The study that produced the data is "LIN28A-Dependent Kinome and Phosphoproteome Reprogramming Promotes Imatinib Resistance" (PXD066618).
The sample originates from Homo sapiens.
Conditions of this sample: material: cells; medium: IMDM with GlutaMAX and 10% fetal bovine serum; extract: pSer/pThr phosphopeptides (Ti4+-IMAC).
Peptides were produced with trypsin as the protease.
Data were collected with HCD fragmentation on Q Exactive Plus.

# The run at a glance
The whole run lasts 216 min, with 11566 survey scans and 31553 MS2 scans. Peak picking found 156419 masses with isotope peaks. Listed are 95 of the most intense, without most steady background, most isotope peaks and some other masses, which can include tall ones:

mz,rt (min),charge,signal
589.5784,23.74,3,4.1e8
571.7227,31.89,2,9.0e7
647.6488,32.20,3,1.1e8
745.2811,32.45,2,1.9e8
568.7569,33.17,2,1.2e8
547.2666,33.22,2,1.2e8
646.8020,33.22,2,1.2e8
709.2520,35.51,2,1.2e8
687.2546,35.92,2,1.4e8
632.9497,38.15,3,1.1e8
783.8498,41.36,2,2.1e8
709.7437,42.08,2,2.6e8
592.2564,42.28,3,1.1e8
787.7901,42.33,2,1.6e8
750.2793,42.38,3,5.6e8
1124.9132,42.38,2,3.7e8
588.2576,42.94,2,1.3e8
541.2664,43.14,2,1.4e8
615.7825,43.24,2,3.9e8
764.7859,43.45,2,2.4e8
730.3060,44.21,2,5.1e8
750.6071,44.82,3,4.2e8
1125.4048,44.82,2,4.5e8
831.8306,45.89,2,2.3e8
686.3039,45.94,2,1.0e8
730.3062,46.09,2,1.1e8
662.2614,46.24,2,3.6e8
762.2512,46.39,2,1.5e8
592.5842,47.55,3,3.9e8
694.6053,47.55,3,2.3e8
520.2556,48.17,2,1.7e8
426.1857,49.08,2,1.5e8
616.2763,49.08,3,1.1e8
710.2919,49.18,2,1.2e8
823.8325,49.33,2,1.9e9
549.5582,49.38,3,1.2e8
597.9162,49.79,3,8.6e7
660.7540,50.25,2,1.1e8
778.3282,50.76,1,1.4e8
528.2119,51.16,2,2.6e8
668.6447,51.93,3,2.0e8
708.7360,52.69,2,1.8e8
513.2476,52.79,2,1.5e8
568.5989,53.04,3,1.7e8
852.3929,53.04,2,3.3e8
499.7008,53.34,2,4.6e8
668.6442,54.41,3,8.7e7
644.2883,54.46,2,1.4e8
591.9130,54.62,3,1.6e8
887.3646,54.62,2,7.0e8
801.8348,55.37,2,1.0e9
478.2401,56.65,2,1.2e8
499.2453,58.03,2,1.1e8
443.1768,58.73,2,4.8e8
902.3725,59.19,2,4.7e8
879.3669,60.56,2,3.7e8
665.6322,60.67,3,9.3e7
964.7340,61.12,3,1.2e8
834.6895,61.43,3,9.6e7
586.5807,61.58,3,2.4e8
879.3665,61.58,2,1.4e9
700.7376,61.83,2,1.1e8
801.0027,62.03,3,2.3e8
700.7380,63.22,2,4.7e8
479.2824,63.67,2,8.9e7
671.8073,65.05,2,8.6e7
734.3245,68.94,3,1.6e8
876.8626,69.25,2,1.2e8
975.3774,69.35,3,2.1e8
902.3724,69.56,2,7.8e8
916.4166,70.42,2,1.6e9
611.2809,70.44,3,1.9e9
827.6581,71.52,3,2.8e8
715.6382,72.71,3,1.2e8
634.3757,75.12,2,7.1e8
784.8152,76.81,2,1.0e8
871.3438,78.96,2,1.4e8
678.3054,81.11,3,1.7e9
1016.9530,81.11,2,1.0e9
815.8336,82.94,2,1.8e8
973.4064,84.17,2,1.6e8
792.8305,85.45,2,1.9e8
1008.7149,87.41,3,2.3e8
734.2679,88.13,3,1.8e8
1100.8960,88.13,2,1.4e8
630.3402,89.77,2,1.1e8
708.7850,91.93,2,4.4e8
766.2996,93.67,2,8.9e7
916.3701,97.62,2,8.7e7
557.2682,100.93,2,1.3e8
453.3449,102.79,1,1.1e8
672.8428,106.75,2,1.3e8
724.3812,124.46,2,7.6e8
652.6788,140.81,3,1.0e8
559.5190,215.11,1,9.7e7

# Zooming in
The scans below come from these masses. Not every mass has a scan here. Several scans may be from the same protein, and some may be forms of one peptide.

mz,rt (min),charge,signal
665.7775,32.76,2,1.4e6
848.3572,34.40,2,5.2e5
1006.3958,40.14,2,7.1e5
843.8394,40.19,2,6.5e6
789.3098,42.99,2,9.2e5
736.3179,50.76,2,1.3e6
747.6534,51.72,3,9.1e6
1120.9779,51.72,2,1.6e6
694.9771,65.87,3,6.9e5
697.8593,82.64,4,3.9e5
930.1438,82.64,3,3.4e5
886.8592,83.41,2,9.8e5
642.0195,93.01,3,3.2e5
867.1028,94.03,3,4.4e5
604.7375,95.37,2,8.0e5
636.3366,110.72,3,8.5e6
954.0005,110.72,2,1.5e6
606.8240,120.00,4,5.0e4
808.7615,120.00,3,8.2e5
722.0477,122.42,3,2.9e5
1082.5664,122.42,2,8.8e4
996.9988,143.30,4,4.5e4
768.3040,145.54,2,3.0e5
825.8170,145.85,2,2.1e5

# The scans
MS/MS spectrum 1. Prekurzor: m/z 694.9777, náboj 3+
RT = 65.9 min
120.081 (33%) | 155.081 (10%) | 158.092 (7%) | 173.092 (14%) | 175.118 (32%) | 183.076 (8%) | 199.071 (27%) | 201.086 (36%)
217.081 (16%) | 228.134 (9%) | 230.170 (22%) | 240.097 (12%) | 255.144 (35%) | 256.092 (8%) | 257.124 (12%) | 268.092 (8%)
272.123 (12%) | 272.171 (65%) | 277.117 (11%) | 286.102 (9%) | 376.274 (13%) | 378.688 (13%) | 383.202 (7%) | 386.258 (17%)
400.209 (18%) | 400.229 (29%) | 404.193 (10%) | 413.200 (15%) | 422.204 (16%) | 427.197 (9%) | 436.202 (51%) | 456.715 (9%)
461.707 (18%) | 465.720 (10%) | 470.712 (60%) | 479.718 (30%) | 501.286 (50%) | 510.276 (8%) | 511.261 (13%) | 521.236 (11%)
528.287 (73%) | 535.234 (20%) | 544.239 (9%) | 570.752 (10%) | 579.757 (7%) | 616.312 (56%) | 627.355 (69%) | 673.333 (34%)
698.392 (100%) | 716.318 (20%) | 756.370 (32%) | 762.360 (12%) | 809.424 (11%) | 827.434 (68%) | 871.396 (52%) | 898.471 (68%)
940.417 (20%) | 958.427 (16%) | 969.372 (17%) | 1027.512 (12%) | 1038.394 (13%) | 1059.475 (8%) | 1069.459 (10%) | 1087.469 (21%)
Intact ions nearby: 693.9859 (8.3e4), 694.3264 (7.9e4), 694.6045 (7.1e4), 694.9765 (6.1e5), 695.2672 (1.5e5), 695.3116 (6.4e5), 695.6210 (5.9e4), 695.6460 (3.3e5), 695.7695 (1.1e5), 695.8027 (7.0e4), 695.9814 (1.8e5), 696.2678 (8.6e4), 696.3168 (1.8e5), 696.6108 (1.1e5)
Peptide: (+229.16)-GVDDGT(+79.97)DSEAEAVQQPR (secure)
Protein: Histone-lysine N-methyltransferase 2B (KMT2B, Q9UMN6)
Peak identities:
- 158.092: y1-NH3
- 173.092: int(EA-CO)
- 175.118: y1
- 183.076: int(EA-H2O)
- 199.071: int(SE-H2O)
- 201.086: int(EA)
- 217.081: int(SE)
- 228.134: int(VQ)
- 230.170: intact tag
- 255.144: y2-NH3
- 257.124: int(QQ)
- 272.123: int(AEA)
- 272.171: y2
- 383.202: y3-NH3
- 386.258: b2
- 400.229: y3
- 501.286: b3
- 510.276: y4-H2O
- 511.261: y4-NH3
- 528.287: y4
- 616.312: b4
- 627.355: y5
- 673.333: b5
- 698.392: y6
- 756.370: b6-H3PO4
- 809.424: y7-H2O
- 827.434: y7
- 871.396: b7-H3PO4
- 898.471: y8
- 958.427: b8-H3PO4
- 969.372: b7
- 1027.512: y9
- 1038.394: b8-H2O
- 1087.469: b9-H3PO4

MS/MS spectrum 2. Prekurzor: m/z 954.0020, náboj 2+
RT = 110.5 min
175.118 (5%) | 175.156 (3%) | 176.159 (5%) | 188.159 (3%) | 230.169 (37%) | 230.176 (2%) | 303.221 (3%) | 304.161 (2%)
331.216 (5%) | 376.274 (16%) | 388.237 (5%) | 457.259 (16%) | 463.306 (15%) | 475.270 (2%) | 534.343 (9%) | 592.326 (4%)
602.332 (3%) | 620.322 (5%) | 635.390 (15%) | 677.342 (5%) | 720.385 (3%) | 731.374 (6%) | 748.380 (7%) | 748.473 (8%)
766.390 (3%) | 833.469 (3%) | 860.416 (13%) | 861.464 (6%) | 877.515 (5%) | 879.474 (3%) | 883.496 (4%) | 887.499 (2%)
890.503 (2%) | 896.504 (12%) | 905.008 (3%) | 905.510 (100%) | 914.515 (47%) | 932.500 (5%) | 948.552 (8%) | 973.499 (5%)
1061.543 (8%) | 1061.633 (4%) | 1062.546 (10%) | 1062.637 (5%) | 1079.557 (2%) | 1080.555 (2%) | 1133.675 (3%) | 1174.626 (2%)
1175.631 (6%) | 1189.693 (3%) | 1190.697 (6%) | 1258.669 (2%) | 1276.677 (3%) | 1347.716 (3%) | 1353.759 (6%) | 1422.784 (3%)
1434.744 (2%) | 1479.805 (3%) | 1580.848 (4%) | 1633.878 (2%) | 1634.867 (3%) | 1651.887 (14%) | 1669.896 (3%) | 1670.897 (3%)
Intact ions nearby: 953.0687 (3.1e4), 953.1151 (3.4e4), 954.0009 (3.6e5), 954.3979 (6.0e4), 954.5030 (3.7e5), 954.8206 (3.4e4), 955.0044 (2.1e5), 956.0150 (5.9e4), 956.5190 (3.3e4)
Peptide: (+229.16)-TGS(+79.97)YGALAEITASK(+229.16) (secure)
Protein: Protein phosphatase 1 regulatory subunit 12A (PPP1R12A, O14974)
Peak identities:
- 230.169: intact tag
- 303.221: a1
- 331.216: b1
- 376.274: y1
- 388.237: b2
- 457.259: b3-H3PO4
- 463.306: y2
- 534.343: y3
- 620.322: b4-H3PO4
- 635.390: y4
- 677.342: b5-H3PO4
- 748.380: b6-H3PO4
- 748.473: y5
- 861.464: b7-H3PO4
- 877.515: y6
- 905.008: p-H3PO4 2+
- 932.500: b8-H3PO4
- 948.552: y7
- 1061.543: b9-H3PO4
- 1061.633: y8
- 1062.546: b9-H3PO4 M+1
- 1062.637: y8 M+1
- 1174.626: b10-H3PO4
- 1189.693: y10

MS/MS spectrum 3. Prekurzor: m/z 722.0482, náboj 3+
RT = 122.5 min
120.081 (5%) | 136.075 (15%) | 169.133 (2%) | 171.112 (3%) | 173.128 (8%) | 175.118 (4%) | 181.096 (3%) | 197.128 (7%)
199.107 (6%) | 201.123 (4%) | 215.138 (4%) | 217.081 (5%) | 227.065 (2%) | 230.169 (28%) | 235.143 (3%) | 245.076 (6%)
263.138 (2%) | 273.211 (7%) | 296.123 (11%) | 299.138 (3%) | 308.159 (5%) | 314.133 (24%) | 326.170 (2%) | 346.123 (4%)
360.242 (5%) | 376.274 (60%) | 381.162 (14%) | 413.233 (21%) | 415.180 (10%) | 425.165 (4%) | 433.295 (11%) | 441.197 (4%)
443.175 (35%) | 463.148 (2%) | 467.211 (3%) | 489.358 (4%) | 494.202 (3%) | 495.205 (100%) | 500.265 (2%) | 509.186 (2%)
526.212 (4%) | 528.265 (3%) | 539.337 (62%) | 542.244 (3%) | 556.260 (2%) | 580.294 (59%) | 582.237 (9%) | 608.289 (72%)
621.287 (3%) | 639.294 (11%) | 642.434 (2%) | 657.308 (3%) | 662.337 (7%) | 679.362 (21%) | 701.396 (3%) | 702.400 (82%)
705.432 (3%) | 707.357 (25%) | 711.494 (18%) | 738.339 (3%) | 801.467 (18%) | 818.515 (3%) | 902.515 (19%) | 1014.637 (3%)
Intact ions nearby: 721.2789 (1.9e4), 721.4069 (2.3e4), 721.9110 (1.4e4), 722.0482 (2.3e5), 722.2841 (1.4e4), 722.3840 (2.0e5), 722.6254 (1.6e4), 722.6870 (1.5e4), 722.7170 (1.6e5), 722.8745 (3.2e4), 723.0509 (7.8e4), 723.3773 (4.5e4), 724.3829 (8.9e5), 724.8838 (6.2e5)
Peptide: (+229.16)-C(+47.98)NLVPTDEITVYYK(+229.16) (probable)
Protein: Isoleucine--tRNA ligase, cytoplasmic (IARS1, P41252)
Peak identities:
- 136.075: imm. Y
- 169.133: int(VP-CO)
- 171.112: int(PT-CO)
- 173.128: int(TV-CO)
- 181.096: int(PT-H2O)
- 197.128: int(VP)
- 199.107: int(PT)
- 201.123: int(TV)
- 215.138: int(IT)
- 217.081: int(TD)
- 227.065: int(DE-H2O)
- 230.169: intact tag
- 235.143: int(VY-CO)
- 245.076: int(DE)
- 263.138: int(VY)
- 296.123: int(PTD-H2O)
- 314.133: int(PTD)
- 346.123: int(TDE)
- 376.274: y1
- 381.162: b1
- 443.175: int(PTDE)
- 467.211: a2
- 495.205: b2
- 539.337: y2
- 556.260: int(PTDEI)
- 580.294: a3
- 608.289: b3
- 657.308: int(PTDEIT)
- 679.362: a4
- 702.400: y3
- 707.357: b4
- 801.467: y4
- 902.515: y5

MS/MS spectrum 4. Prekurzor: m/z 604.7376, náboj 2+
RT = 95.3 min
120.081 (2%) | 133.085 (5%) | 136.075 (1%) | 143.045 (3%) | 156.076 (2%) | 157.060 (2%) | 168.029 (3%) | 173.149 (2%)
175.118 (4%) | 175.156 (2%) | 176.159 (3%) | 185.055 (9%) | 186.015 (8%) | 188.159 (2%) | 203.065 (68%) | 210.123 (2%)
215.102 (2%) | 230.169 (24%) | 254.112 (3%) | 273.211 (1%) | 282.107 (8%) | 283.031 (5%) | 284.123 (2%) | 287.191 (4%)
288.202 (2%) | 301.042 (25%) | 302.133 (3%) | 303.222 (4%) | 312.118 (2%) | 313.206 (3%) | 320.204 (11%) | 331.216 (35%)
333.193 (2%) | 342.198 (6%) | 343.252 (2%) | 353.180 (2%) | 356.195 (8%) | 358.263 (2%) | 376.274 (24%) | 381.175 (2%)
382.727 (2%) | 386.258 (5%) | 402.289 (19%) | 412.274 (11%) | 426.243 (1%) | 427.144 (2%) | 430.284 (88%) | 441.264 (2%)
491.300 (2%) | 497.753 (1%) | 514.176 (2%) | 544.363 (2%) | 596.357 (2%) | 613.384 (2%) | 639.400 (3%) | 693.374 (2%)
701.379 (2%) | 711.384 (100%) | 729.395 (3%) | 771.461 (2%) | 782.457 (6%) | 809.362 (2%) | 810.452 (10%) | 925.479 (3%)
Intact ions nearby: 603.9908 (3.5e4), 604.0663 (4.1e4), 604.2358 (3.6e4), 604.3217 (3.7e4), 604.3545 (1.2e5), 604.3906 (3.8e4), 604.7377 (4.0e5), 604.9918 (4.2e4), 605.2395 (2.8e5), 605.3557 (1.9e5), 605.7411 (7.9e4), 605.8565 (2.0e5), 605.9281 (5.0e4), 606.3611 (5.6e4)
Peptide: (+229.16)-TVPS(+79.97)DVDS(+79.97) (secure)
Protein: Receptor expression-enhancing protein 4 (REEP4, Q9H6H4)
Peak identities:
- 186.015: y1
- 203.065: y2-H3PO4
- 215.102: int(DV)
- 230.169: intact tag
- 283.031: y2-H2O
- 301.042: y2
- 302.133: y3-H3PO4
- 303.222: a1
- 331.216: b1
- 402.289: a2
- 412.274: b2-H2O
- 430.284: b2
- 596.357: b4-H3PO4
- 711.384: b5-H3PO4
- 809.362: b5
- 810.452: b6-H3PO4
- 925.479: b7-H3PO4

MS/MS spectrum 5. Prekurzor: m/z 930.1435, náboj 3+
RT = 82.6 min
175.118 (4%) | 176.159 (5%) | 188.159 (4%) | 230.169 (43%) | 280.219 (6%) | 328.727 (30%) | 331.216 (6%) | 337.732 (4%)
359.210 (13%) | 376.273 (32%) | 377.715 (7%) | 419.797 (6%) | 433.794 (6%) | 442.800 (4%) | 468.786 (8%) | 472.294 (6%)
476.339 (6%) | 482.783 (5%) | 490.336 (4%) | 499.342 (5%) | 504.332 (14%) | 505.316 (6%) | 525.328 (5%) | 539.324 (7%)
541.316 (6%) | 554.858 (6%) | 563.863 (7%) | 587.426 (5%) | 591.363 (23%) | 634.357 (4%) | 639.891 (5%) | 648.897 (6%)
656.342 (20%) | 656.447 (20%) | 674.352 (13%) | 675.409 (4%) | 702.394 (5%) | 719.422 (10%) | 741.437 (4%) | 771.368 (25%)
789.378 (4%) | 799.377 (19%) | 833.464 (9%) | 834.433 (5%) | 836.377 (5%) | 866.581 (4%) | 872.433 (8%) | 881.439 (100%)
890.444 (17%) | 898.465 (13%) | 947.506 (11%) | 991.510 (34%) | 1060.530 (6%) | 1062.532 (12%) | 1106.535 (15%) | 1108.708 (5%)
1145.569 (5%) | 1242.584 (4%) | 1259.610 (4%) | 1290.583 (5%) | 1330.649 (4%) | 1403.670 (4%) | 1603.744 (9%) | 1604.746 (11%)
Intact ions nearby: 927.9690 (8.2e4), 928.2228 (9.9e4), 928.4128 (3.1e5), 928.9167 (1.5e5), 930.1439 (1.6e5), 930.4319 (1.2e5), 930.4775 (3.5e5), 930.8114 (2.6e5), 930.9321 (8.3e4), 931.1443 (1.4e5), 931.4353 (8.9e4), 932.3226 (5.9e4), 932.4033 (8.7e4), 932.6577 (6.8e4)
Peptide: (+229.16)-K(+229.16)S(+79.97)PLIESTANM(+15.99)DNNQSQK(+229.16) (secure)
Protein: Protein phosphatase 1 regulatory subunit 12A (PPP1R12A, O14974)
Peak identities:
- 230.169: intact tag
- 328.727: b2-H3PO4 2+
- 376.273: y1
- 377.715: b2 2+
- 433.794: b4-H3PO4 2+
- 482.783: b4 2+
- 490.336: b5-H3PO4 2+
- 504.332: y2
- 539.324: b5 2+
- 554.858: b6-H3PO4 2+
- 587.426: b1
- 591.363: y3
- 648.897: b8-H3PO4 2+
- 656.447: b2-H3PO4
- 702.394: y4-NH3
- 719.422: y4
- 741.437: b10-H3PO4 2+
- 833.464: y5
- 866.581: b4-H3PO4
- 947.506: y6
- 1062.532: y7
- 1108.708: b6-H3PO4
- 1145.569: y8-CH4SO
- 1259.610: y9-CH4SO
- 1330.649: y10-CH4SO

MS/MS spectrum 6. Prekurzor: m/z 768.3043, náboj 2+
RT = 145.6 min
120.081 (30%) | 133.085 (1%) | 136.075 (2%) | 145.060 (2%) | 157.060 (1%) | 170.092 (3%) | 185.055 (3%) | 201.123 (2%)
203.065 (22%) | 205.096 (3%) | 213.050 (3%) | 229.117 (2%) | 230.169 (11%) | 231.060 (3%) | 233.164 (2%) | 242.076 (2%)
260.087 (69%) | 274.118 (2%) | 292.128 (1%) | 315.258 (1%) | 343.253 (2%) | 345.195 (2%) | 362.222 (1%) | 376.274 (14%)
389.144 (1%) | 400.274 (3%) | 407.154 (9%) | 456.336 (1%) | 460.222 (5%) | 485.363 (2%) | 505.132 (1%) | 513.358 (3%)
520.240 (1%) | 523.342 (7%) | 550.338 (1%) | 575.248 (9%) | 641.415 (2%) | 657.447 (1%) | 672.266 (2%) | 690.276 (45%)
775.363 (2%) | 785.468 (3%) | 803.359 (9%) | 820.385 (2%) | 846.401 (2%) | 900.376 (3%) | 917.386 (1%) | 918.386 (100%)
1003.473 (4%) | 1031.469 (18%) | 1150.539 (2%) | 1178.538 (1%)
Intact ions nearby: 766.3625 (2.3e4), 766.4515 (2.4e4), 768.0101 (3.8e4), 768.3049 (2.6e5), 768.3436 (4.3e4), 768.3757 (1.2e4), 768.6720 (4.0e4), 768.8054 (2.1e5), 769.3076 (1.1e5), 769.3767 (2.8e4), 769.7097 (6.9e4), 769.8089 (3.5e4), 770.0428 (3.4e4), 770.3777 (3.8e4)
Peptide: (+229.16)-DDDDIDLFGS(+79.97)D (secure)
Protein: Elongation factor 1-beta (EEF1B2, P24534)
Peak identities:
- 120.081: imm. F
- 201.123: int(DI-CO)
- 203.065: y2-H3PO4
- 205.096: int(FG)
- 229.117: int(DI)
- 230.169: intact tag
- 231.060: int(DD)
- 260.087: y3-H3PO4
- 345.195: b1
- 407.154: y4-H3PO4
- 460.222: b2
- 505.132: y4
- 520.240: y5-H3PO4
- 575.248: b3
- 672.266: b4-H2O
- 690.276: b4
- 775.363: a5
- 803.359: b5
- 900.376: b6-H2O
- 918.386: b6
- 1003.473: a7
- 1031.469: b7
- 1150.539: a8
- 1178.538: b8

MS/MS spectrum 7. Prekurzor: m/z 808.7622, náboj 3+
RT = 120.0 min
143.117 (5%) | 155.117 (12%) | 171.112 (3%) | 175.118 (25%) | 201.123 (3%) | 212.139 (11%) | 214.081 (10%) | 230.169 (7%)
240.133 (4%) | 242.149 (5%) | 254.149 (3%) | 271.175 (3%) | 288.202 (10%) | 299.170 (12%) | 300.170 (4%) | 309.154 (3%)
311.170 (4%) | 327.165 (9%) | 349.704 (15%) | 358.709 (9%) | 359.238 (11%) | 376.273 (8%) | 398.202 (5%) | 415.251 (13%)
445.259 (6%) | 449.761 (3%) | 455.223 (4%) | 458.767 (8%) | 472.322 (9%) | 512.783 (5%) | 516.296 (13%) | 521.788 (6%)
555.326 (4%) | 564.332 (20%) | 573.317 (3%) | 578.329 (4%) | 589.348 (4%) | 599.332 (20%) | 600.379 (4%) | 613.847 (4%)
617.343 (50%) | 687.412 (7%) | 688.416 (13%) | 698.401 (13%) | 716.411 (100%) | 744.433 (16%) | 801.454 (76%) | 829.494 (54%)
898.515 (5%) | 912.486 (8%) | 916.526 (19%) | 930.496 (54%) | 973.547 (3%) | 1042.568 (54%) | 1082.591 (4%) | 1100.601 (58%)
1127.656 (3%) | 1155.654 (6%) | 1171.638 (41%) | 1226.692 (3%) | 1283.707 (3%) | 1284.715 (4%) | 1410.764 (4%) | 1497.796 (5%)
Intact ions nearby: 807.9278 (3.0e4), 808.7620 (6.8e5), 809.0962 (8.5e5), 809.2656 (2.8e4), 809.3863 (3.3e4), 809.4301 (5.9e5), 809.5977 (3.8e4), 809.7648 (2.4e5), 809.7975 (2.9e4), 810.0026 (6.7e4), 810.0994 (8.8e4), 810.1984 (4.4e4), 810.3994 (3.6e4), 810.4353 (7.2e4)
Peptide: (+229.16)-AGSATVLSGS(+79.97)IAGLEGGSQLALR (secure)
Protein: Unconventional myosin-XVIIIa (MYO18A, Q92614)
Peak identities:
- 143.117: int(GL-CO)
- 171.112: int(GL)
- 175.118: y1
- 201.123: int(TV)
- 230.169: intact tag
- 242.149: int(QL)
- 271.175: y2-NH3
- 288.202: y2
- 359.238: y3
- 445.259: b3
- 472.322: y4
- 516.296: b4
- 589.348: a5
- 599.332: b5-H2O
- 600.379: y5
- 617.343: b5
- 687.412: y6
- 688.416: a6
- 698.401: b6-H2O
- 716.411: b6
- 744.433: y7
- 801.454: y8
- 829.494: b7
- 898.515: b8-H2O
- 912.486: y9-H2O
- 916.526: b8
- 930.496: y9
- 973.547: b9
- 1042.568: b10-H3PO4
- 1082.591: y11-H2O
- 1100.601: y11
- 1155.654: b11-H3PO4
- 1171.638: y12
- 1226.692: b12-H3PO4
- 1283.707: b13-H3PO4
- 1284.715: y13
- 1410.764: y15-H3PO4
- 1497.796: y16-H3PO4

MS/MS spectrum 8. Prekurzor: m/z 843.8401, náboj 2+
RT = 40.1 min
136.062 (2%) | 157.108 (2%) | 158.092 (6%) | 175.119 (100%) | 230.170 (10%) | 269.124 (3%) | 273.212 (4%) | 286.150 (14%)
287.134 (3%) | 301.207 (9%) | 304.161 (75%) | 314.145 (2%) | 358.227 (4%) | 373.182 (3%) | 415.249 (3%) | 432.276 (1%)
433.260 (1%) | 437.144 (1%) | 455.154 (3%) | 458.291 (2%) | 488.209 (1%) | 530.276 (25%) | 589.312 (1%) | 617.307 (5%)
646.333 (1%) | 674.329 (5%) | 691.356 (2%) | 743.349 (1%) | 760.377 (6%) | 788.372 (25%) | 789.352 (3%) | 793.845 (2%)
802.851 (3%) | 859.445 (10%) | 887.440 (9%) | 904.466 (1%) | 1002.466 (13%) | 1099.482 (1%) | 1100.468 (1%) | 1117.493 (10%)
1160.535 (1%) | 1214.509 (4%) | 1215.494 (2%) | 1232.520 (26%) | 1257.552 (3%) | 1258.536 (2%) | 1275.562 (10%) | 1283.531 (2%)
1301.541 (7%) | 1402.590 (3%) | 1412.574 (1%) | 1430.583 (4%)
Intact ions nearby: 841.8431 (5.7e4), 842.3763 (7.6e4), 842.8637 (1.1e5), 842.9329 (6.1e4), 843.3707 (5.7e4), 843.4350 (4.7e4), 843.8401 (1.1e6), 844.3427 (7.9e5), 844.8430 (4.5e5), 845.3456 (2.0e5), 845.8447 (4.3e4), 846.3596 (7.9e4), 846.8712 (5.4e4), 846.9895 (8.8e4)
Peptide: (+229.16)-AGGDSGNVDDDC(+47.98)ER (probable)
Protein: Ubiquitin carboxyl-terminal hydrolase 47 (USP47, Q96K76)
Peak identities:
- 157.108: y1-H2O
- 158.092: y1-NH3
- 175.119: y1
- 230.170: intact tag
- 273.212: a1
- 286.150: y2-H2O
- 287.134: y2-NH3
- 301.207: b1
- 304.161: y2
- 358.227: b2
- 415.249: b3
- 437.144: y3-H2O
- 455.154: y3
- 530.276: b4
- 589.312: a5
- 617.307: b5
- 646.333: a6
- 674.329: b6
- 760.377: a7
- 788.372: b7
- 859.445: a8
- 887.440: b8
- 1002.466: b9
- 1099.482: b10-H2O
- 1100.468: b10-NH3
- 1117.493: b10
- 1214.509: b11-H2O
- 1215.494: b11-NH3
- 1232.520: b11

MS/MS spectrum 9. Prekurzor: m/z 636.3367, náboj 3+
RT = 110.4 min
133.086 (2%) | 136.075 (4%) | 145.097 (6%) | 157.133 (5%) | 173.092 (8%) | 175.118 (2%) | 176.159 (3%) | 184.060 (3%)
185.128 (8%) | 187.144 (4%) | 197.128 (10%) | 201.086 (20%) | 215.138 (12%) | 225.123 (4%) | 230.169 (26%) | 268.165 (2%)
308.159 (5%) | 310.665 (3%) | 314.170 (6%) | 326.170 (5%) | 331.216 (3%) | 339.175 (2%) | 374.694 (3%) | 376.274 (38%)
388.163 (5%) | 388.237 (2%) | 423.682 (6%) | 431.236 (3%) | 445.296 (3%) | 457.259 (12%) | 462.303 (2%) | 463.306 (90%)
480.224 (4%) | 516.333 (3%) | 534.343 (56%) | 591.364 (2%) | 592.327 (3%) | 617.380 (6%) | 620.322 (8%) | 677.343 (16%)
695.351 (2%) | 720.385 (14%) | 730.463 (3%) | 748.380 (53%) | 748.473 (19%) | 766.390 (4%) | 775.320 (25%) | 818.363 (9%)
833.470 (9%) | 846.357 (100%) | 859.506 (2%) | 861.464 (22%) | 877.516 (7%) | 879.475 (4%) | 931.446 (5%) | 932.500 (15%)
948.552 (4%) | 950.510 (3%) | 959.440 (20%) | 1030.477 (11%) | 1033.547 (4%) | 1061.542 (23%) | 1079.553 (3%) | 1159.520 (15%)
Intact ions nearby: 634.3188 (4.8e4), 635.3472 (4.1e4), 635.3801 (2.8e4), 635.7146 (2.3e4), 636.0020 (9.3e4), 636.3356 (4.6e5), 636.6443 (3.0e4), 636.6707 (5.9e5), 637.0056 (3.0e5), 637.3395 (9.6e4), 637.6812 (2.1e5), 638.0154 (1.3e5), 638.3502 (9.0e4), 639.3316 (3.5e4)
Same neutral mass as scan 2, at another charge and at about the same time. Recurring here: scan 2's b1, b2, y1, y2, y3, y5, y6 and y7.
Peptide: (+229.16)-TGS(+79.97)YGALAEITASK(+229.16) (secure)
Protein: Protein phosphatase 1 regulatory subunit 12A (PPP1R12A, O14974)
Peak identities:
- 136.075: imm. Y
- 145.097: int(TA-CO)
- 157.133: int(AL-CO)
- 173.092: int(TA)
- 185.128: int(AL)
- 187.144: int(IT-CO)
- 197.128: int(IT-H2O)
- 201.086: int(AE)
- 215.138: int(IT)
- 230.169: intact tag
- 314.170: int(LAE)
- 331.216: b1
- 376.274: y1
- 388.237: b2
- 445.296: y2-H2O
- 457.259: b3-H3PO4
- 463.306: y2
- 516.333: y3-H2O
- 534.343: y3
- 617.380: y4-H2O
- 620.322: b4-H3PO4
- 677.343: b5-H3PO4
- 730.463: y5-H2O
- 748.380: b6-H3PO4
- 748.473: y5
- 775.320: b5
- 818.363: a6
- 846.357: b6
- 859.506: y6-H2O
- 861.464: b7-H3PO4
- 877.516: y6
- 931.446: a7
- 932.500: b8-H3PO4
- 948.552: y7
- 959.440: b7
- 1030.477: b8
- 1061.542: b9-H3PO4
- 1159.520: b9

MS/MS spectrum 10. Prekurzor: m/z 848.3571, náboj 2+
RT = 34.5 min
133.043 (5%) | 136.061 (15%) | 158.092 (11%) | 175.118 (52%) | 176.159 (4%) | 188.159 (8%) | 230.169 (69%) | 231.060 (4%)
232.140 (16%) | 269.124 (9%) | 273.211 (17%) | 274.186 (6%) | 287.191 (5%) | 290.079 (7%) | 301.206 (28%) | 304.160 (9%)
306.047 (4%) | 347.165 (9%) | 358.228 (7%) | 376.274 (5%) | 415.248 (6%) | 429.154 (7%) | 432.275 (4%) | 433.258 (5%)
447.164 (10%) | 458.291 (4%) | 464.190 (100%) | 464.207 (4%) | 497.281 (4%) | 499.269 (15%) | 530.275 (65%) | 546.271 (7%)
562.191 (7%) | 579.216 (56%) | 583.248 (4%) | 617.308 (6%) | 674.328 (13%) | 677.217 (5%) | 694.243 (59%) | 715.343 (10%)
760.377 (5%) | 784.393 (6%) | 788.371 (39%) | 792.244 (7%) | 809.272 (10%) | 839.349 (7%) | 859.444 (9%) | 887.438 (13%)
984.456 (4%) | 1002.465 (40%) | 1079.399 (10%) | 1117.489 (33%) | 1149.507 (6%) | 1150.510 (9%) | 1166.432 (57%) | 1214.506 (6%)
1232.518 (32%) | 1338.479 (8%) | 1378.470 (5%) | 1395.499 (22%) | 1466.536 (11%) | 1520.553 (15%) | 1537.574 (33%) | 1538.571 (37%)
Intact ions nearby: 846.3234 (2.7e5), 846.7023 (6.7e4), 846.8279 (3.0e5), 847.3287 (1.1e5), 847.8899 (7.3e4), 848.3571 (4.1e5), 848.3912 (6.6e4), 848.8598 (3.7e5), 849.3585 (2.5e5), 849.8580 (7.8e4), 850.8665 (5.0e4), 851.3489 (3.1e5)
Relative to scan 8, this peptide measures about 9.03 Da heavier. Recurring here: scan 8's b6, b7, b8, b9, b10, b11, y1 and y2. Moved by the same mass: scan 8's y3 to 464.190.
Peptide: (+229.16)-AGGDSGNVDDDC(+57.02)ER (secure)
Protein: Ubiquitin carboxyl-terminal hydrolase 47 (USP47, Q96K76)
Peak identities:
- 133.043: imm. C(cam)
- 158.092: y1-NH3
- 175.118: y1
- 230.169: intact tag
- 231.060: int(DD)
- 273.211: a1
- 290.079: int(C(+57.02)E)
- 301.206: b1
- 304.160: y2
- 358.228: b2
- 415.248: b3
- 447.164: y3-NH3
- 464.190: y3
- 530.275: b4
- 562.191: y4-NH3
- 579.216: y4
- 617.308: b5
- 674.328: b6
- 677.217: y5-NH3
- 694.243: y5
- 760.377: a7
- 788.371: b7
- 792.244: y6-NH3
- 809.272: y6
- 839.349: p-H2O 2+
- 859.444: a8
- 887.438: b8
- 984.456: b9-H2O
- 1002.465: b9
- 1079.399: y9
- 1117.489: b10
- 1166.432: y10
- 1214.506: b11-H2O
- 1232.518: b11
- 1338.479: y12
- 1378.470: y13-NH3
- 1395.499: y13

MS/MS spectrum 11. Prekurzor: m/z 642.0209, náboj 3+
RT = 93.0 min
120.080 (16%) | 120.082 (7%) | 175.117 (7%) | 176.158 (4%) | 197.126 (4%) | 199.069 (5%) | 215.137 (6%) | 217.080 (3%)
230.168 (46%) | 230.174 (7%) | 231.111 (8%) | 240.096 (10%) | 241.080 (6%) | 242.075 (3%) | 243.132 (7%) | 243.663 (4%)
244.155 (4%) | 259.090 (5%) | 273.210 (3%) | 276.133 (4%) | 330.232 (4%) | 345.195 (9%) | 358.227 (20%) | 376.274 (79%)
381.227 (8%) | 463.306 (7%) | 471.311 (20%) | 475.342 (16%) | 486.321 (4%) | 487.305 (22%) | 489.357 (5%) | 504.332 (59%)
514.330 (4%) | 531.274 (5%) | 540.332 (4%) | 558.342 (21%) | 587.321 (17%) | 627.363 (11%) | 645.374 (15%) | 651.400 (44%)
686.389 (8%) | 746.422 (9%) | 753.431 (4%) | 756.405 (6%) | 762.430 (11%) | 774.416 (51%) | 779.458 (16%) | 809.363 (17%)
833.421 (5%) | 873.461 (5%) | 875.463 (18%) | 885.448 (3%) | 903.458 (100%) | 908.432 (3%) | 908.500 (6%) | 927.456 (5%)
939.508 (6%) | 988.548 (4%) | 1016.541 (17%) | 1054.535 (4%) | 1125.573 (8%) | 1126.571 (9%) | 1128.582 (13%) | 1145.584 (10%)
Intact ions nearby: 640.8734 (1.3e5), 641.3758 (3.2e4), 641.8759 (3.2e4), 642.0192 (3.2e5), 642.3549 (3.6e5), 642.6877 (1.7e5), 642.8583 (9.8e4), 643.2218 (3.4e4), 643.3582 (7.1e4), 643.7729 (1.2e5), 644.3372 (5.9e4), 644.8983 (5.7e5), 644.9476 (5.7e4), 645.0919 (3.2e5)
Peptide: (+229.16)-QLSSEELEQFQK(+229.16) (secure)
Protein: Isoleucine--tRNA ligase, cytoplasmic (IARS1, P41252)
Peak identities:
- 120.082: imm. F
- 199.069: int(SE-H2O)
- 215.137: int(EL-CO)
- 217.080: int(SE)
- 230.168: intact tag
- 241.080: int(EE-H2O)
- 243.132: int(EL)
- 244.155: y2-NH3 2+
- 259.090: int(EE)
- 276.133: int(QF)
- 330.232: a1
- 358.227: b1
- 376.274: y1
- 471.311: b2
- 486.321: y2-H2O
- 487.305: y2-NH3
- 504.332: y2
- 540.332: b3-H2O
- 558.342: b3
- 627.363: b4-H2O
- 645.374: b4
- 651.400: y3
- 746.422: a5
- 756.405: b5-H2O
- 762.430: y4-NH3
- 774.416: b5
- 779.458: y4
- 875.463: a6
- 885.448: b6-H2O
- 903.458: b6
- 908.500: y5
- 988.548: a7
- 1016.541: b7
- 1145.584: b8

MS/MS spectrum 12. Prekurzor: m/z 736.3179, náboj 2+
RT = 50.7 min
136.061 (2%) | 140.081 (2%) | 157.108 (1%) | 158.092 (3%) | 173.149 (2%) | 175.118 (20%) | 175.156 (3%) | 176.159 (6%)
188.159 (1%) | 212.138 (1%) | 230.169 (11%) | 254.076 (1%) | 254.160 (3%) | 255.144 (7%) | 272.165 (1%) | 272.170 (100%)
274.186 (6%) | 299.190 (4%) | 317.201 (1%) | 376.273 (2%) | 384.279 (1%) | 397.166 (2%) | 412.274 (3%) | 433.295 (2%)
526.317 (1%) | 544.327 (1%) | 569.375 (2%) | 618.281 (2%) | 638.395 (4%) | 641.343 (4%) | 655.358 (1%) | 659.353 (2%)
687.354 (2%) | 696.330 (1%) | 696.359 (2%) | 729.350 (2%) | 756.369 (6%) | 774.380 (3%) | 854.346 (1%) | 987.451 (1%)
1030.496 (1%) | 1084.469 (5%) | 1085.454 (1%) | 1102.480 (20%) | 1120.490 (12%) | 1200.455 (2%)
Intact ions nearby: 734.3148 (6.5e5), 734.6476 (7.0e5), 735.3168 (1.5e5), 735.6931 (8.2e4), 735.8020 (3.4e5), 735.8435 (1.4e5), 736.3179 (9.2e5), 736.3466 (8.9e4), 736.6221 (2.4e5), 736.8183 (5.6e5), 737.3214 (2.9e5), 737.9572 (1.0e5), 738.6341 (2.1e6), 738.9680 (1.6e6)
Peptide: (+229.16)-S(+79.97)LNDDGSSDPR (probable)
Protein: Atrophin-1 (ATN1, P54259)
Peak identities:
- 157.108: y1-H2O
- 158.092: y1-NH3
- 175.118: y1
- 230.169: intact tag
- 254.160: y2-H2O
- 255.144: y2-NH3
- 272.170: y2
- 397.166: b1
- 412.274: b2-H3PO4
- 526.317: b3-H3PO4
- 618.281: y6
- 641.343: b4-H3PO4
- 756.369: b5-H3PO4
- 854.346: b5
- 987.451: b8-H3PO4
- 1102.480: b9-H3PO4
- 1200.455: b9

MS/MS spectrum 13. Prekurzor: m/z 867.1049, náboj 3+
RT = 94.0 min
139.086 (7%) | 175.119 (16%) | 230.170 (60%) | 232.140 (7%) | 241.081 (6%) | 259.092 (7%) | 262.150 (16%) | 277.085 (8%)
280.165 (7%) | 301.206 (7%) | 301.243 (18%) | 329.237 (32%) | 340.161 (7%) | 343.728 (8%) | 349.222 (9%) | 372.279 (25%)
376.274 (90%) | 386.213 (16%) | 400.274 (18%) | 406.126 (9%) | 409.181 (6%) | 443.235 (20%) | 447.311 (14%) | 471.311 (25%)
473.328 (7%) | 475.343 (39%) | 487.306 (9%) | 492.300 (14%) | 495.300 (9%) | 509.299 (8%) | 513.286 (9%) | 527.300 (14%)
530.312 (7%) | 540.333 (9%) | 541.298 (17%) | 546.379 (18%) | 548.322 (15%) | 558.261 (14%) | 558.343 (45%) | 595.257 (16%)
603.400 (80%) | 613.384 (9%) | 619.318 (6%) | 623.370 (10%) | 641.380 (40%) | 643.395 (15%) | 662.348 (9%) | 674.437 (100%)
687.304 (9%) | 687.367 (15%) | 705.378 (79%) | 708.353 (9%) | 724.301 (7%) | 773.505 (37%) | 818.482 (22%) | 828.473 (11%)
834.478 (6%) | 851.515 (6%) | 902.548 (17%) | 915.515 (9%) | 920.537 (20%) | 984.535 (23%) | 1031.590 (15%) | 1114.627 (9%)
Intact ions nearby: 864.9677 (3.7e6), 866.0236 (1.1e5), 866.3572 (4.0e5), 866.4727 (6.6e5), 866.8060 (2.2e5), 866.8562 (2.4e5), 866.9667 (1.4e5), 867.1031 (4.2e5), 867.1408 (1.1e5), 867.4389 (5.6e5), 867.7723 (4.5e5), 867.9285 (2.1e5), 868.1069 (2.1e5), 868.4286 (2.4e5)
Peptide: (+229.16)-VAASM(+15.99)PLS(+79.97)PGGQM(+15.99)EEVAGAVK(+229.16) (secure)
Protein: Histone-lysine N-methyltransferase 2B (KMT2B, Q9UMN6)
Peak identities:
- 230.170: intact tag
- 241.081: int(EE-H2O)
- 259.092: int(EE)
- 277.085: int(M(+15.99)E)
- 301.243: a1
- 329.237: b1
- 340.161: int(PGGQ)
- 372.279: a2
- 376.274: y1
- 400.274: b2
- 406.126: int(M(+15.99)EE)
- 471.311: b3
- 475.343: y2
- 540.333: b4-H2O
- 546.379: y3
- 558.343: b4
- 603.400: y4
- 641.380: b5-CH4SO
- 674.437: y5
- 687.367: b5-H2O
- 705.378: b5
- 773.505: y6
- 851.515: b7-CH4SO
- 902.548: y7
- 915.515: b7
- 984.535: b8-H3PO4
- 1031.590: y8
- 1114.627: y9-CH4SO

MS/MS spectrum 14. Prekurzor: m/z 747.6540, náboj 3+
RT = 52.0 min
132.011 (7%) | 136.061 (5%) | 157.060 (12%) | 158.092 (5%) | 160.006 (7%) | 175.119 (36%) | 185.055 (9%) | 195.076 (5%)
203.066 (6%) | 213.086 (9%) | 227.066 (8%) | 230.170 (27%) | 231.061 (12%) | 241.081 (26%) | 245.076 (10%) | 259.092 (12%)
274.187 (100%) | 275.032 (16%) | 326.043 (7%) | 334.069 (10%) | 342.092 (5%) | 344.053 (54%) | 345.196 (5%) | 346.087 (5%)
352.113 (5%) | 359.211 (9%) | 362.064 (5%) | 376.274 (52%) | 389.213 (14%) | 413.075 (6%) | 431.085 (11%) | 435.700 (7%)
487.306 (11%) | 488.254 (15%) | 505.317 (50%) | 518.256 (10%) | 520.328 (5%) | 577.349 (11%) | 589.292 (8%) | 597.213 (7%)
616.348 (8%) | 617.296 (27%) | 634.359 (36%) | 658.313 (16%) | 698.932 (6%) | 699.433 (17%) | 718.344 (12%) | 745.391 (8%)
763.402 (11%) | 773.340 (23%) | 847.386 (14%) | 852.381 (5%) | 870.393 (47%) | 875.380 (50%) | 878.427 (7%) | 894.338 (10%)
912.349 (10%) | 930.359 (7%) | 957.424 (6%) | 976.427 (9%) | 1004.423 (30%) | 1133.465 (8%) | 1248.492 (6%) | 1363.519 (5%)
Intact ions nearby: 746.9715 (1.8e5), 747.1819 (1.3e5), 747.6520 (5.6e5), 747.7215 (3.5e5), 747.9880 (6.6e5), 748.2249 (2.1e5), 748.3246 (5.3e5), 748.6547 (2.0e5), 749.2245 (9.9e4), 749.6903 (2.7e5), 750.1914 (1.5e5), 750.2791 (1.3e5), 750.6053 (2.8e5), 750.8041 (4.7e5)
Peptide: (+229.16)-EEEEEEEDDDEEEK(+229.16) (secure)
Protein: Protein phosphatase 1F (PPM1F, P49593)
Peak identities:
- 230.170: intact tag
- 346.087: int(DDD)
- 359.211: b1
- 376.274: y1
- 487.306: y2-H2O
- 488.254: b2
- 505.317: y2
- 616.348: y3-H2O
- 617.296: b3
- 634.359: y3
- 745.391: y4-H2O
- 763.402: y4
- 847.386: a5
- 875.380: b5
- 878.427: y5
- 976.427: y6-NH3
- 1004.423: b6
- 1133.465: b7
- 1248.492: b8
- 1363.519: b9

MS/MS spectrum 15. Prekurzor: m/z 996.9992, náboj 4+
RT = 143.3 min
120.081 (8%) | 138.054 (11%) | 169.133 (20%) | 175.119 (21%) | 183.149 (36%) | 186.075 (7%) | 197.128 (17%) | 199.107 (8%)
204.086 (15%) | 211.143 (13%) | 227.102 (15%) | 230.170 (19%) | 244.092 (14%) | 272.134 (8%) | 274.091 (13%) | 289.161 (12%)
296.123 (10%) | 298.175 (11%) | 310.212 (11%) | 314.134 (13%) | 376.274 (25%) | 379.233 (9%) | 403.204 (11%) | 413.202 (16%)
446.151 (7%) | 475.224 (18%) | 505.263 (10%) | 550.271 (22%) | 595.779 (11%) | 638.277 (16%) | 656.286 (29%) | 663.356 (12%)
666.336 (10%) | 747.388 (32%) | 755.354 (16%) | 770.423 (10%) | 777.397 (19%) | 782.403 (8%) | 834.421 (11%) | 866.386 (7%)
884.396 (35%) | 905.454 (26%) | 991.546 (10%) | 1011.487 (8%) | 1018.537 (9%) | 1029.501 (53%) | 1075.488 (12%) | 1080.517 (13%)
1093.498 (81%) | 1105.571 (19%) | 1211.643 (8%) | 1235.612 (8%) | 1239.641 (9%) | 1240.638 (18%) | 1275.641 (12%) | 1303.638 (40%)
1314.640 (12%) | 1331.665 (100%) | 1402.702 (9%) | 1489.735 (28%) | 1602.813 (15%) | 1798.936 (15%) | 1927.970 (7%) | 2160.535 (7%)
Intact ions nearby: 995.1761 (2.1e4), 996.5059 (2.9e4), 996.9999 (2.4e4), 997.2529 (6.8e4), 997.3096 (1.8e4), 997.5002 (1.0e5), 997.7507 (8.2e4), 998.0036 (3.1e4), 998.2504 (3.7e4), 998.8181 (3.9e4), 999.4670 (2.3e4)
Peptide: (+229.16)-QM(+15.99)LESSGDPLPLSDQDVEPVLSAPESLQNLFNNR (secure)
Protein: Protein virilizer homolog (VIRMA, Q69YN4)
Peak identities:
- 120.081: imm. F
- 169.133: int(PV-CO)
- 175.119: y1
- 183.149: int(PL-CO)
- 197.128: int(PV)
- 199.107: int(EP-CO)
- 211.143: int(PL)
- 227.102: int(EP)
- 230.170: intact tag
- 244.092: int(DQ)
- 272.134: y2-NH3
- 289.161: y2
- 296.123: int(PES-H2O)
- 298.175: int(PLS)
- 310.212: int(PVL)
- 314.134: int(PES)
- 403.204: y3
- 413.202: int(PLSD)
- 446.151: int(SDQD)
- 505.263: b2
- 550.271: y4
- 656.286: int(PLSDQD)
- 663.356: y5
- 666.336: y11 2+
- 747.388: b4
- 770.423: b5-CH4SO
- 777.397: y6
- 834.421: b5
- 905.454: y7
- 1018.537: y8
- 1029.501: b8-CH4SO
- 1075.488: b8-H2O
- 1093.498: b8
- 1105.571: y9
- 1239.641: b10-CH4SO
- 1275.641: a10
- 1303.638: b10
- 1314.640: y11-NH3
- 1331.665: y11
- 1402.702: y12
- 1489.735: y13
- 1602.813: y14
- 1798.936: y16
- 1927.970: y17

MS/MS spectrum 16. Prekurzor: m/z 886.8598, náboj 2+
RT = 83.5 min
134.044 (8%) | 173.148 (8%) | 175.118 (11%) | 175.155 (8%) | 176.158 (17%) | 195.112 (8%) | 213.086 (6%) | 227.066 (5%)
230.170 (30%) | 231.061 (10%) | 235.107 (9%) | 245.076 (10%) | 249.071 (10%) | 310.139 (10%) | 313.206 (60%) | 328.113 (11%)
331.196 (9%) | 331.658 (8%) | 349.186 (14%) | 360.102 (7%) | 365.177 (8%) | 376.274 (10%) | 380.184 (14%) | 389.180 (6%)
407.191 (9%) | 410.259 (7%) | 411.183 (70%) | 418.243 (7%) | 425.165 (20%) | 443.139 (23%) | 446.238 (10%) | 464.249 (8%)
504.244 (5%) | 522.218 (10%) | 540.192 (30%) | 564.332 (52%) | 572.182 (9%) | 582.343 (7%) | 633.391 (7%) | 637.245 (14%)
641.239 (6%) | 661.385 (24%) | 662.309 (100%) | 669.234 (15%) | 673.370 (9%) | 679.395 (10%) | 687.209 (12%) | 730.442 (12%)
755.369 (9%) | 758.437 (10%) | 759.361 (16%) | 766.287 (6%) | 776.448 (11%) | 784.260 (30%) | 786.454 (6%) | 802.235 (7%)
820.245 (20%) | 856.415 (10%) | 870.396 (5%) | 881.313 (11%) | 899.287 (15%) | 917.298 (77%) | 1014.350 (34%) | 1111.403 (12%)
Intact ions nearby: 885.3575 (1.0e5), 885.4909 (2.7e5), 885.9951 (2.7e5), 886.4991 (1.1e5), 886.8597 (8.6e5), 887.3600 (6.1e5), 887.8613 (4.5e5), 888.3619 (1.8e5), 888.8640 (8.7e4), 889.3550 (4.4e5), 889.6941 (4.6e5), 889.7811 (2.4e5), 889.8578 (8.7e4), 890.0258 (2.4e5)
Peptide: (+229.16)-T(+79.97)PPGPPPPDDDEDD (secure)
Protein: Protein virilizer homolog (VIRMA, Q69YN4)
Peak identities:
- 134.044: y1
- 195.112: int(PP)
- 213.086: int(PD)
- 227.066: int(DE-H2O)
- 230.170: intact tag
- 231.061: y2-H2O
- 245.076: int(DE)
- 249.071: y2
- 310.139: int(PPD)
- 328.113: int(PDD)
- 349.186: int(PPGP)
- 360.102: y3-H2O
- 407.191: int(PPPD)
- 410.259: b2-H3PO4
- 411.183: b1
- 425.165: int(PPDD)
- 443.139: int(PDDD)
- 446.238: int(PPGPP)
- 504.244: int(PPPPD)
- 522.218: int(PPPDD)
- 540.192: int(PPDDD)
- 564.332: b4-H3PO4
- 572.182: int(PDDDE)
- 637.245: int(PPPDDD)
- 661.385: b5-H3PO4
- 662.309: b4
- 669.234: int(PPDDDE)
- 687.209: int(PDDDED)
- 758.437: b6-H3PO4
- 759.361: b5
- 802.235: y7-H2O
- 820.245: y7
- 856.415: b6
- 899.287: y8-H2O
- 917.298: y8
- 1014.350: y9
- 1111.403: y10

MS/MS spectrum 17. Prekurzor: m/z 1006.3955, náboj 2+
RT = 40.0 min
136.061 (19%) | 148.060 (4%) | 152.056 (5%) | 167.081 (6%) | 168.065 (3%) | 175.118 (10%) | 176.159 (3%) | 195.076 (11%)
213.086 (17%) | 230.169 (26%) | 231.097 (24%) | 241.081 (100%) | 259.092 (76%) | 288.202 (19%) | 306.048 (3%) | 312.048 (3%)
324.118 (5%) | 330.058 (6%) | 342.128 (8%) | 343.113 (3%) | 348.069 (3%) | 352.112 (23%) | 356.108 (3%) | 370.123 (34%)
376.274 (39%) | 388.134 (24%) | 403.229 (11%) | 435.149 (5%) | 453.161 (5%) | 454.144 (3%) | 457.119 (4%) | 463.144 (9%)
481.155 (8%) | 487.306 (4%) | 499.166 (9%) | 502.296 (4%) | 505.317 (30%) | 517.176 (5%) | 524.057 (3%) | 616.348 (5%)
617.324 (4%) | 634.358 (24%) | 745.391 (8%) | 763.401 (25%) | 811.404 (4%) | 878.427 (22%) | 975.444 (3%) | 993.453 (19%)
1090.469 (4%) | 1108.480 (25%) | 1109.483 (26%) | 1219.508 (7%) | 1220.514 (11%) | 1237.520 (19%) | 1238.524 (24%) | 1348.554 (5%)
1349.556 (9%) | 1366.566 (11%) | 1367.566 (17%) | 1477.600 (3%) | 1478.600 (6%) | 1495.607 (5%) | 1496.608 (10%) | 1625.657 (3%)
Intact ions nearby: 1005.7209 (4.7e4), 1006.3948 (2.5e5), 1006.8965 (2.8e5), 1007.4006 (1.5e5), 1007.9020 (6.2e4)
Compared with scan 14, this peptide measures about 229.16 Da lighter. The peaks in common include scan 14's y1, y2, y3, y4 and y5. Shifted by that mass: scan 14's b2 to 259.092, b3 to 388.134.
Peptide: EEEEEEEDDDEEEK(+229.16) (secure)
Protein: Protein phosphatase 1F (PPM1F, P49593)
Peak identities:
- 230.169: intact tag
- 231.097: a2
- 241.081: b2-H2O
- 259.092: b2
- 370.123: b3-H2O
- 376.274: y1
- 388.134: b3
- 487.306: y2-H2O
- 499.166: b4-H2O
- 505.317: y2
- 517.176: b4
- 616.348: y3-H2O
- 634.358: y3
- 745.391: y4-H2O
- 763.401: y4
- 878.427: y5
- 975.444: y6-H2O
- 993.453: y6
- 1090.469: y7-H2O
- 1108.480: y7
- 1109.483: y7 M+1
- 1219.508: y8-H2O
- 1237.520: y8
- 1238.524: y8 M+1
- 1348.554: y9-H2O
- 1349.556: y9-H2O M+1
- 1366.566: y9
- 1367.566: y9 M+1
- 1477.600: y10-H2O
- 1495.607: y10

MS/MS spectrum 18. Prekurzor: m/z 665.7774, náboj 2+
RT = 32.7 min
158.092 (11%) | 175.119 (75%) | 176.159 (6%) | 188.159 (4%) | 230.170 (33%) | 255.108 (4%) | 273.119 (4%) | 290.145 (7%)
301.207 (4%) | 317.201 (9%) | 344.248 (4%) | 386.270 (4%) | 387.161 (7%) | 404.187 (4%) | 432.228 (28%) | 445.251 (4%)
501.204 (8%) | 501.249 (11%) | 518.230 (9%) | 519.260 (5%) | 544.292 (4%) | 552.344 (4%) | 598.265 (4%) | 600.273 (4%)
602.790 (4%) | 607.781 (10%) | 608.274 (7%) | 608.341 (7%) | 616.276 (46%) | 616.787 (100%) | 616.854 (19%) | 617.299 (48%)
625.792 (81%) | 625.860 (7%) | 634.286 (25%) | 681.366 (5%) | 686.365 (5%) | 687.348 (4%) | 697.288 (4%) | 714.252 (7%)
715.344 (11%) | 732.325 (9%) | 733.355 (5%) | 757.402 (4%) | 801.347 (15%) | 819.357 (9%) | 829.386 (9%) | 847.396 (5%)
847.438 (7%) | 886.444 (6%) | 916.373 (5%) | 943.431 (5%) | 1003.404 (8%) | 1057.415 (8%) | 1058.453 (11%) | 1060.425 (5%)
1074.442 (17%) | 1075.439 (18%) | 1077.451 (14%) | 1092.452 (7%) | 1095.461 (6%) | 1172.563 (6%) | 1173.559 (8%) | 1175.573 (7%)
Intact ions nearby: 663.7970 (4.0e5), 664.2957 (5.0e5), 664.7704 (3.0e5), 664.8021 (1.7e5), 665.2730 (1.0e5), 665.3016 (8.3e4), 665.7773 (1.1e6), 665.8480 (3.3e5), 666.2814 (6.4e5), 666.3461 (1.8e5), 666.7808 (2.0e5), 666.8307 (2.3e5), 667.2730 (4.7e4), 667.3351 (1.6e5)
Peptide: (+229.16)-SDS(+79.97)DVNNDR (secure)
Protein: Ubiquitin carboxyl-terminal hydrolase 47 (USP47, Q96K76)
Peak identities:
- 158.092: y1-NH3
- 175.119: y1
- 230.170: intact tag
- 273.119: y2-NH3
- 290.145: y2
- 317.201: b1
- 387.161: y3-NH3
- 404.187: y3
- 432.228: b2
- 501.204: y4-NH3
- 501.249: b3-H3PO4
- 518.230: y4
- 600.273: y5-NH3
- 616.276: b4-H3PO4
- 616.787: p-H3PO4 2+
- 617.299: y5
- 714.252: b4
- 715.344: b5-H3PO4
- 732.325: y6
- 801.347: y7-H3PO4
- 829.386: b6-H3PO4
- 916.373: y8-H3PO4
- 943.431: b7-H3PO4
- 1058.453: b8-H3PO4
Likely co-fragmented peptide: (+229.16)-AQQEAEAAQR [z=2] - y4 445.251, b4 686.365, b5 757.402, b6 886.444

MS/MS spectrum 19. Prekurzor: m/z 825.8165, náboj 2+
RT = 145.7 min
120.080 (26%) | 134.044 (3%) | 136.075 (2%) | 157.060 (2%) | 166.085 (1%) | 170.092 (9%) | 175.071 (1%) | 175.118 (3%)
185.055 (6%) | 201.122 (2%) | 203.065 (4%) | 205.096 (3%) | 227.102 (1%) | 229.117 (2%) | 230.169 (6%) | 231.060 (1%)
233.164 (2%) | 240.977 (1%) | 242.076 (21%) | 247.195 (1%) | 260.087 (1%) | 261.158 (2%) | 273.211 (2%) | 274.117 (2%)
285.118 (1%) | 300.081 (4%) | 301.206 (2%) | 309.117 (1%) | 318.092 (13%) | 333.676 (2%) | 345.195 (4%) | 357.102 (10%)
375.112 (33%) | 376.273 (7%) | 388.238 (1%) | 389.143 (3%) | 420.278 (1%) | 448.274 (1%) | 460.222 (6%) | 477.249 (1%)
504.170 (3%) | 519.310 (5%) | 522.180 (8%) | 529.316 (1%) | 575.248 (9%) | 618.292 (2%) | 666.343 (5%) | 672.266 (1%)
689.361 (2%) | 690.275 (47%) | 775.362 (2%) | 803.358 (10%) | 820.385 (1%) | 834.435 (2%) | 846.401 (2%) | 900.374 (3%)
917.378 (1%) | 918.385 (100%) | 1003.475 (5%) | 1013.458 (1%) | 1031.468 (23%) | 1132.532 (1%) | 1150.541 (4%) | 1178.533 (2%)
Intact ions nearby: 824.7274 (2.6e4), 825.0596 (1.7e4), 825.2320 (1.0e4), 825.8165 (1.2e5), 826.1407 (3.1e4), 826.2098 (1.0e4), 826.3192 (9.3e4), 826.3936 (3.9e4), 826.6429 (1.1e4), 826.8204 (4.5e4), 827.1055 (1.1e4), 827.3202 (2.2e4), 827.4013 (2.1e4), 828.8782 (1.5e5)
Against scan 6, the neutral mass is about 115.02 Da heavier. Recurring here: scan 6's b1, b2, b3, b4, b5, b6, b7 and b8.
Peptide: (+229.16)-DDDDIDLFGS(+79.97)DD (secure)
Protein: Elongation factor 1-beta (EEF1B2, P24534)
Peak identities:
- 120.080: imm. F
- 134.044: y1
- 201.122: int(DI-CO)
- 205.096: int(FG)
- 229.117: int(DI)
- 230.169: intact tag
- 231.060: y2-H2O
- 233.164: int(LF-CO)
- 261.158: int(LF)
- 318.092: y3-H3PO4
- 345.195: b1
- 375.112: y4-H3PO4
- 460.222: b2
- 522.180: y5-H3PO4
- 575.248: b3
- 672.266: b4-H2O
- 690.275: b4
- 775.362: a5
- 803.358: b5
- 900.374: b6-H2O
- 918.385: b6
- 1003.475: a7
- 1013.458: b7-H2O
- 1031.468: b7
- 1150.541: a8
- 1178.533: b8

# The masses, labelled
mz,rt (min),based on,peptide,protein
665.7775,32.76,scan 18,(+229.16)-SDS(+79.97)DVNNDR,USP47
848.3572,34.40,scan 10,(+229.16)-AGGDSGNVDDDC(+57.02)ER,USP47
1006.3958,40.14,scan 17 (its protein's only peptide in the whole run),EEEEEEEDDDEEEK(+229.16),PPM1F (rests on one peptide)
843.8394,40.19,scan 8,(+229.16)-AGGDSGNVDDDC(+47.98)ER,USP47
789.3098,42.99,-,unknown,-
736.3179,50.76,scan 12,(+229.16)-S(+79.97)LNDDGSSDPR,ATN1
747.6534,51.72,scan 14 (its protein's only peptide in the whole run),(+229.16)-EEEEEEEDDDEEEK(+229.16),PPM1F (rests on one peptide)
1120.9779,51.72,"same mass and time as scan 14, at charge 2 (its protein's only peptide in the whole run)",(+229.16)-EEEEEEEDDDEEEK(+229.16),PPM1F (rests on one peptide)
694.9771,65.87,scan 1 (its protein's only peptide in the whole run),(+229.16)-GVDDGT(+79.97)DSEAEAVQQPR,KMT2B (rests on one peptide)
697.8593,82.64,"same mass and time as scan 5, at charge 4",(+229.16)-K(+229.16)S(+79.97)PLIESTANM(+15.99)DNNQSQK(+229.16),PPP1R12A
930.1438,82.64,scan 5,(+229.16)-K(+229.16)S(+79.97)PLIESTANM(+15.99)DNNQSQK(+229.16),PPP1R12A
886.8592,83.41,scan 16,(+229.16)-T(+79.97)PPGPPPPDDDEDD,VIRMA
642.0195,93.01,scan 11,(+229.16)-QLSSEELEQFQK(+229.16),IARS1
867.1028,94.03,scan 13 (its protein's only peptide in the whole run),(+229.16)-VAASM(+15.99)PLS(+79.97)PGGQM(+15.99)EEVAGAVK(+229.16),KMT2B (rests on one peptide)
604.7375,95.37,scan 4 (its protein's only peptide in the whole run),(+229.16)-TVPS(+79.97)DVDS(+79.97),REEP4 (rests on one peptide)
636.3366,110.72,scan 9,(+229.16)-TGS(+79.97)YGALAEITASK(+229.16),PPP1R12A
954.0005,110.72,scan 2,(+229.16)-TGS(+79.97)YGALAEITASK(+229.16),PPP1R12A
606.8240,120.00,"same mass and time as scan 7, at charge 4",(+229.16)-AGSATVLSGS(+79.97)IAGLEGGSQLALR,MYO18A
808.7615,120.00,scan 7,(+229.16)-AGSATVLSGS(+79.97)IAGLEGGSQLALR,MYO18A
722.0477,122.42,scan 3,(+229.16)-C(+47.98)NLVPTDEITVYYK(+229.16),IARS1
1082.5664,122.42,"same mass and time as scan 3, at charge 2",(+229.16)-C(+47.98)NLVPTDEITVYYK(+229.16),IARS1
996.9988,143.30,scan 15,(+229.16)-QM(+15.99)LESSGDPLPLSDQDVEPVLSAPESLQNLFNNR,VIRMA
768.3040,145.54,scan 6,(+229.16)-DDDDIDLFGS(+79.97)D,EEF1B2
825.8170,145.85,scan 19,(+229.16)-DDDDIDLFGS(+79.97)DD,EEF1B2

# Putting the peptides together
- Scans 1 and 13: 2 peptides of Histone-lysine N-methyltransferase 2B (KMT2B, Q9UMN6). These scans cover residues 814-834 and 2063-2079 of its 2715 residues.
- Scans 2, 5 and 9: 2 peptides of Protein phosphatase 1 regulatory subunit 12A (PPP1R12A, O14974). These scans cover residues 298-315 and 443-456 of its 1030 residues.
- Scans 3 and 11: 2 peptides of Isoleucine--tRNA ligase, cytoplasmic (IARS1, P41252). These scans cover residues 918-929 and 1001-1014 of its 1262 residues.
- Scans 6 and 19: 2 peptides of Elongation factor 1-beta (EEF1B2, P24534). These scans cover residues 97-108 of its 225 residues.
- Scans 8, 10 and 18: 2 peptides of Ubiquitin carboxyl-terminal hydrolase 47 (USP47, Q96K76). These scans cover residues 845-858 and 944-952 of its 1375 residues.
- Scans 15 and 16: 2 peptides of Protein virilizer homolog (VIRMA, Q69YN4). These scans cover residues 184-197 and 1482-1515 of its 1812 residues.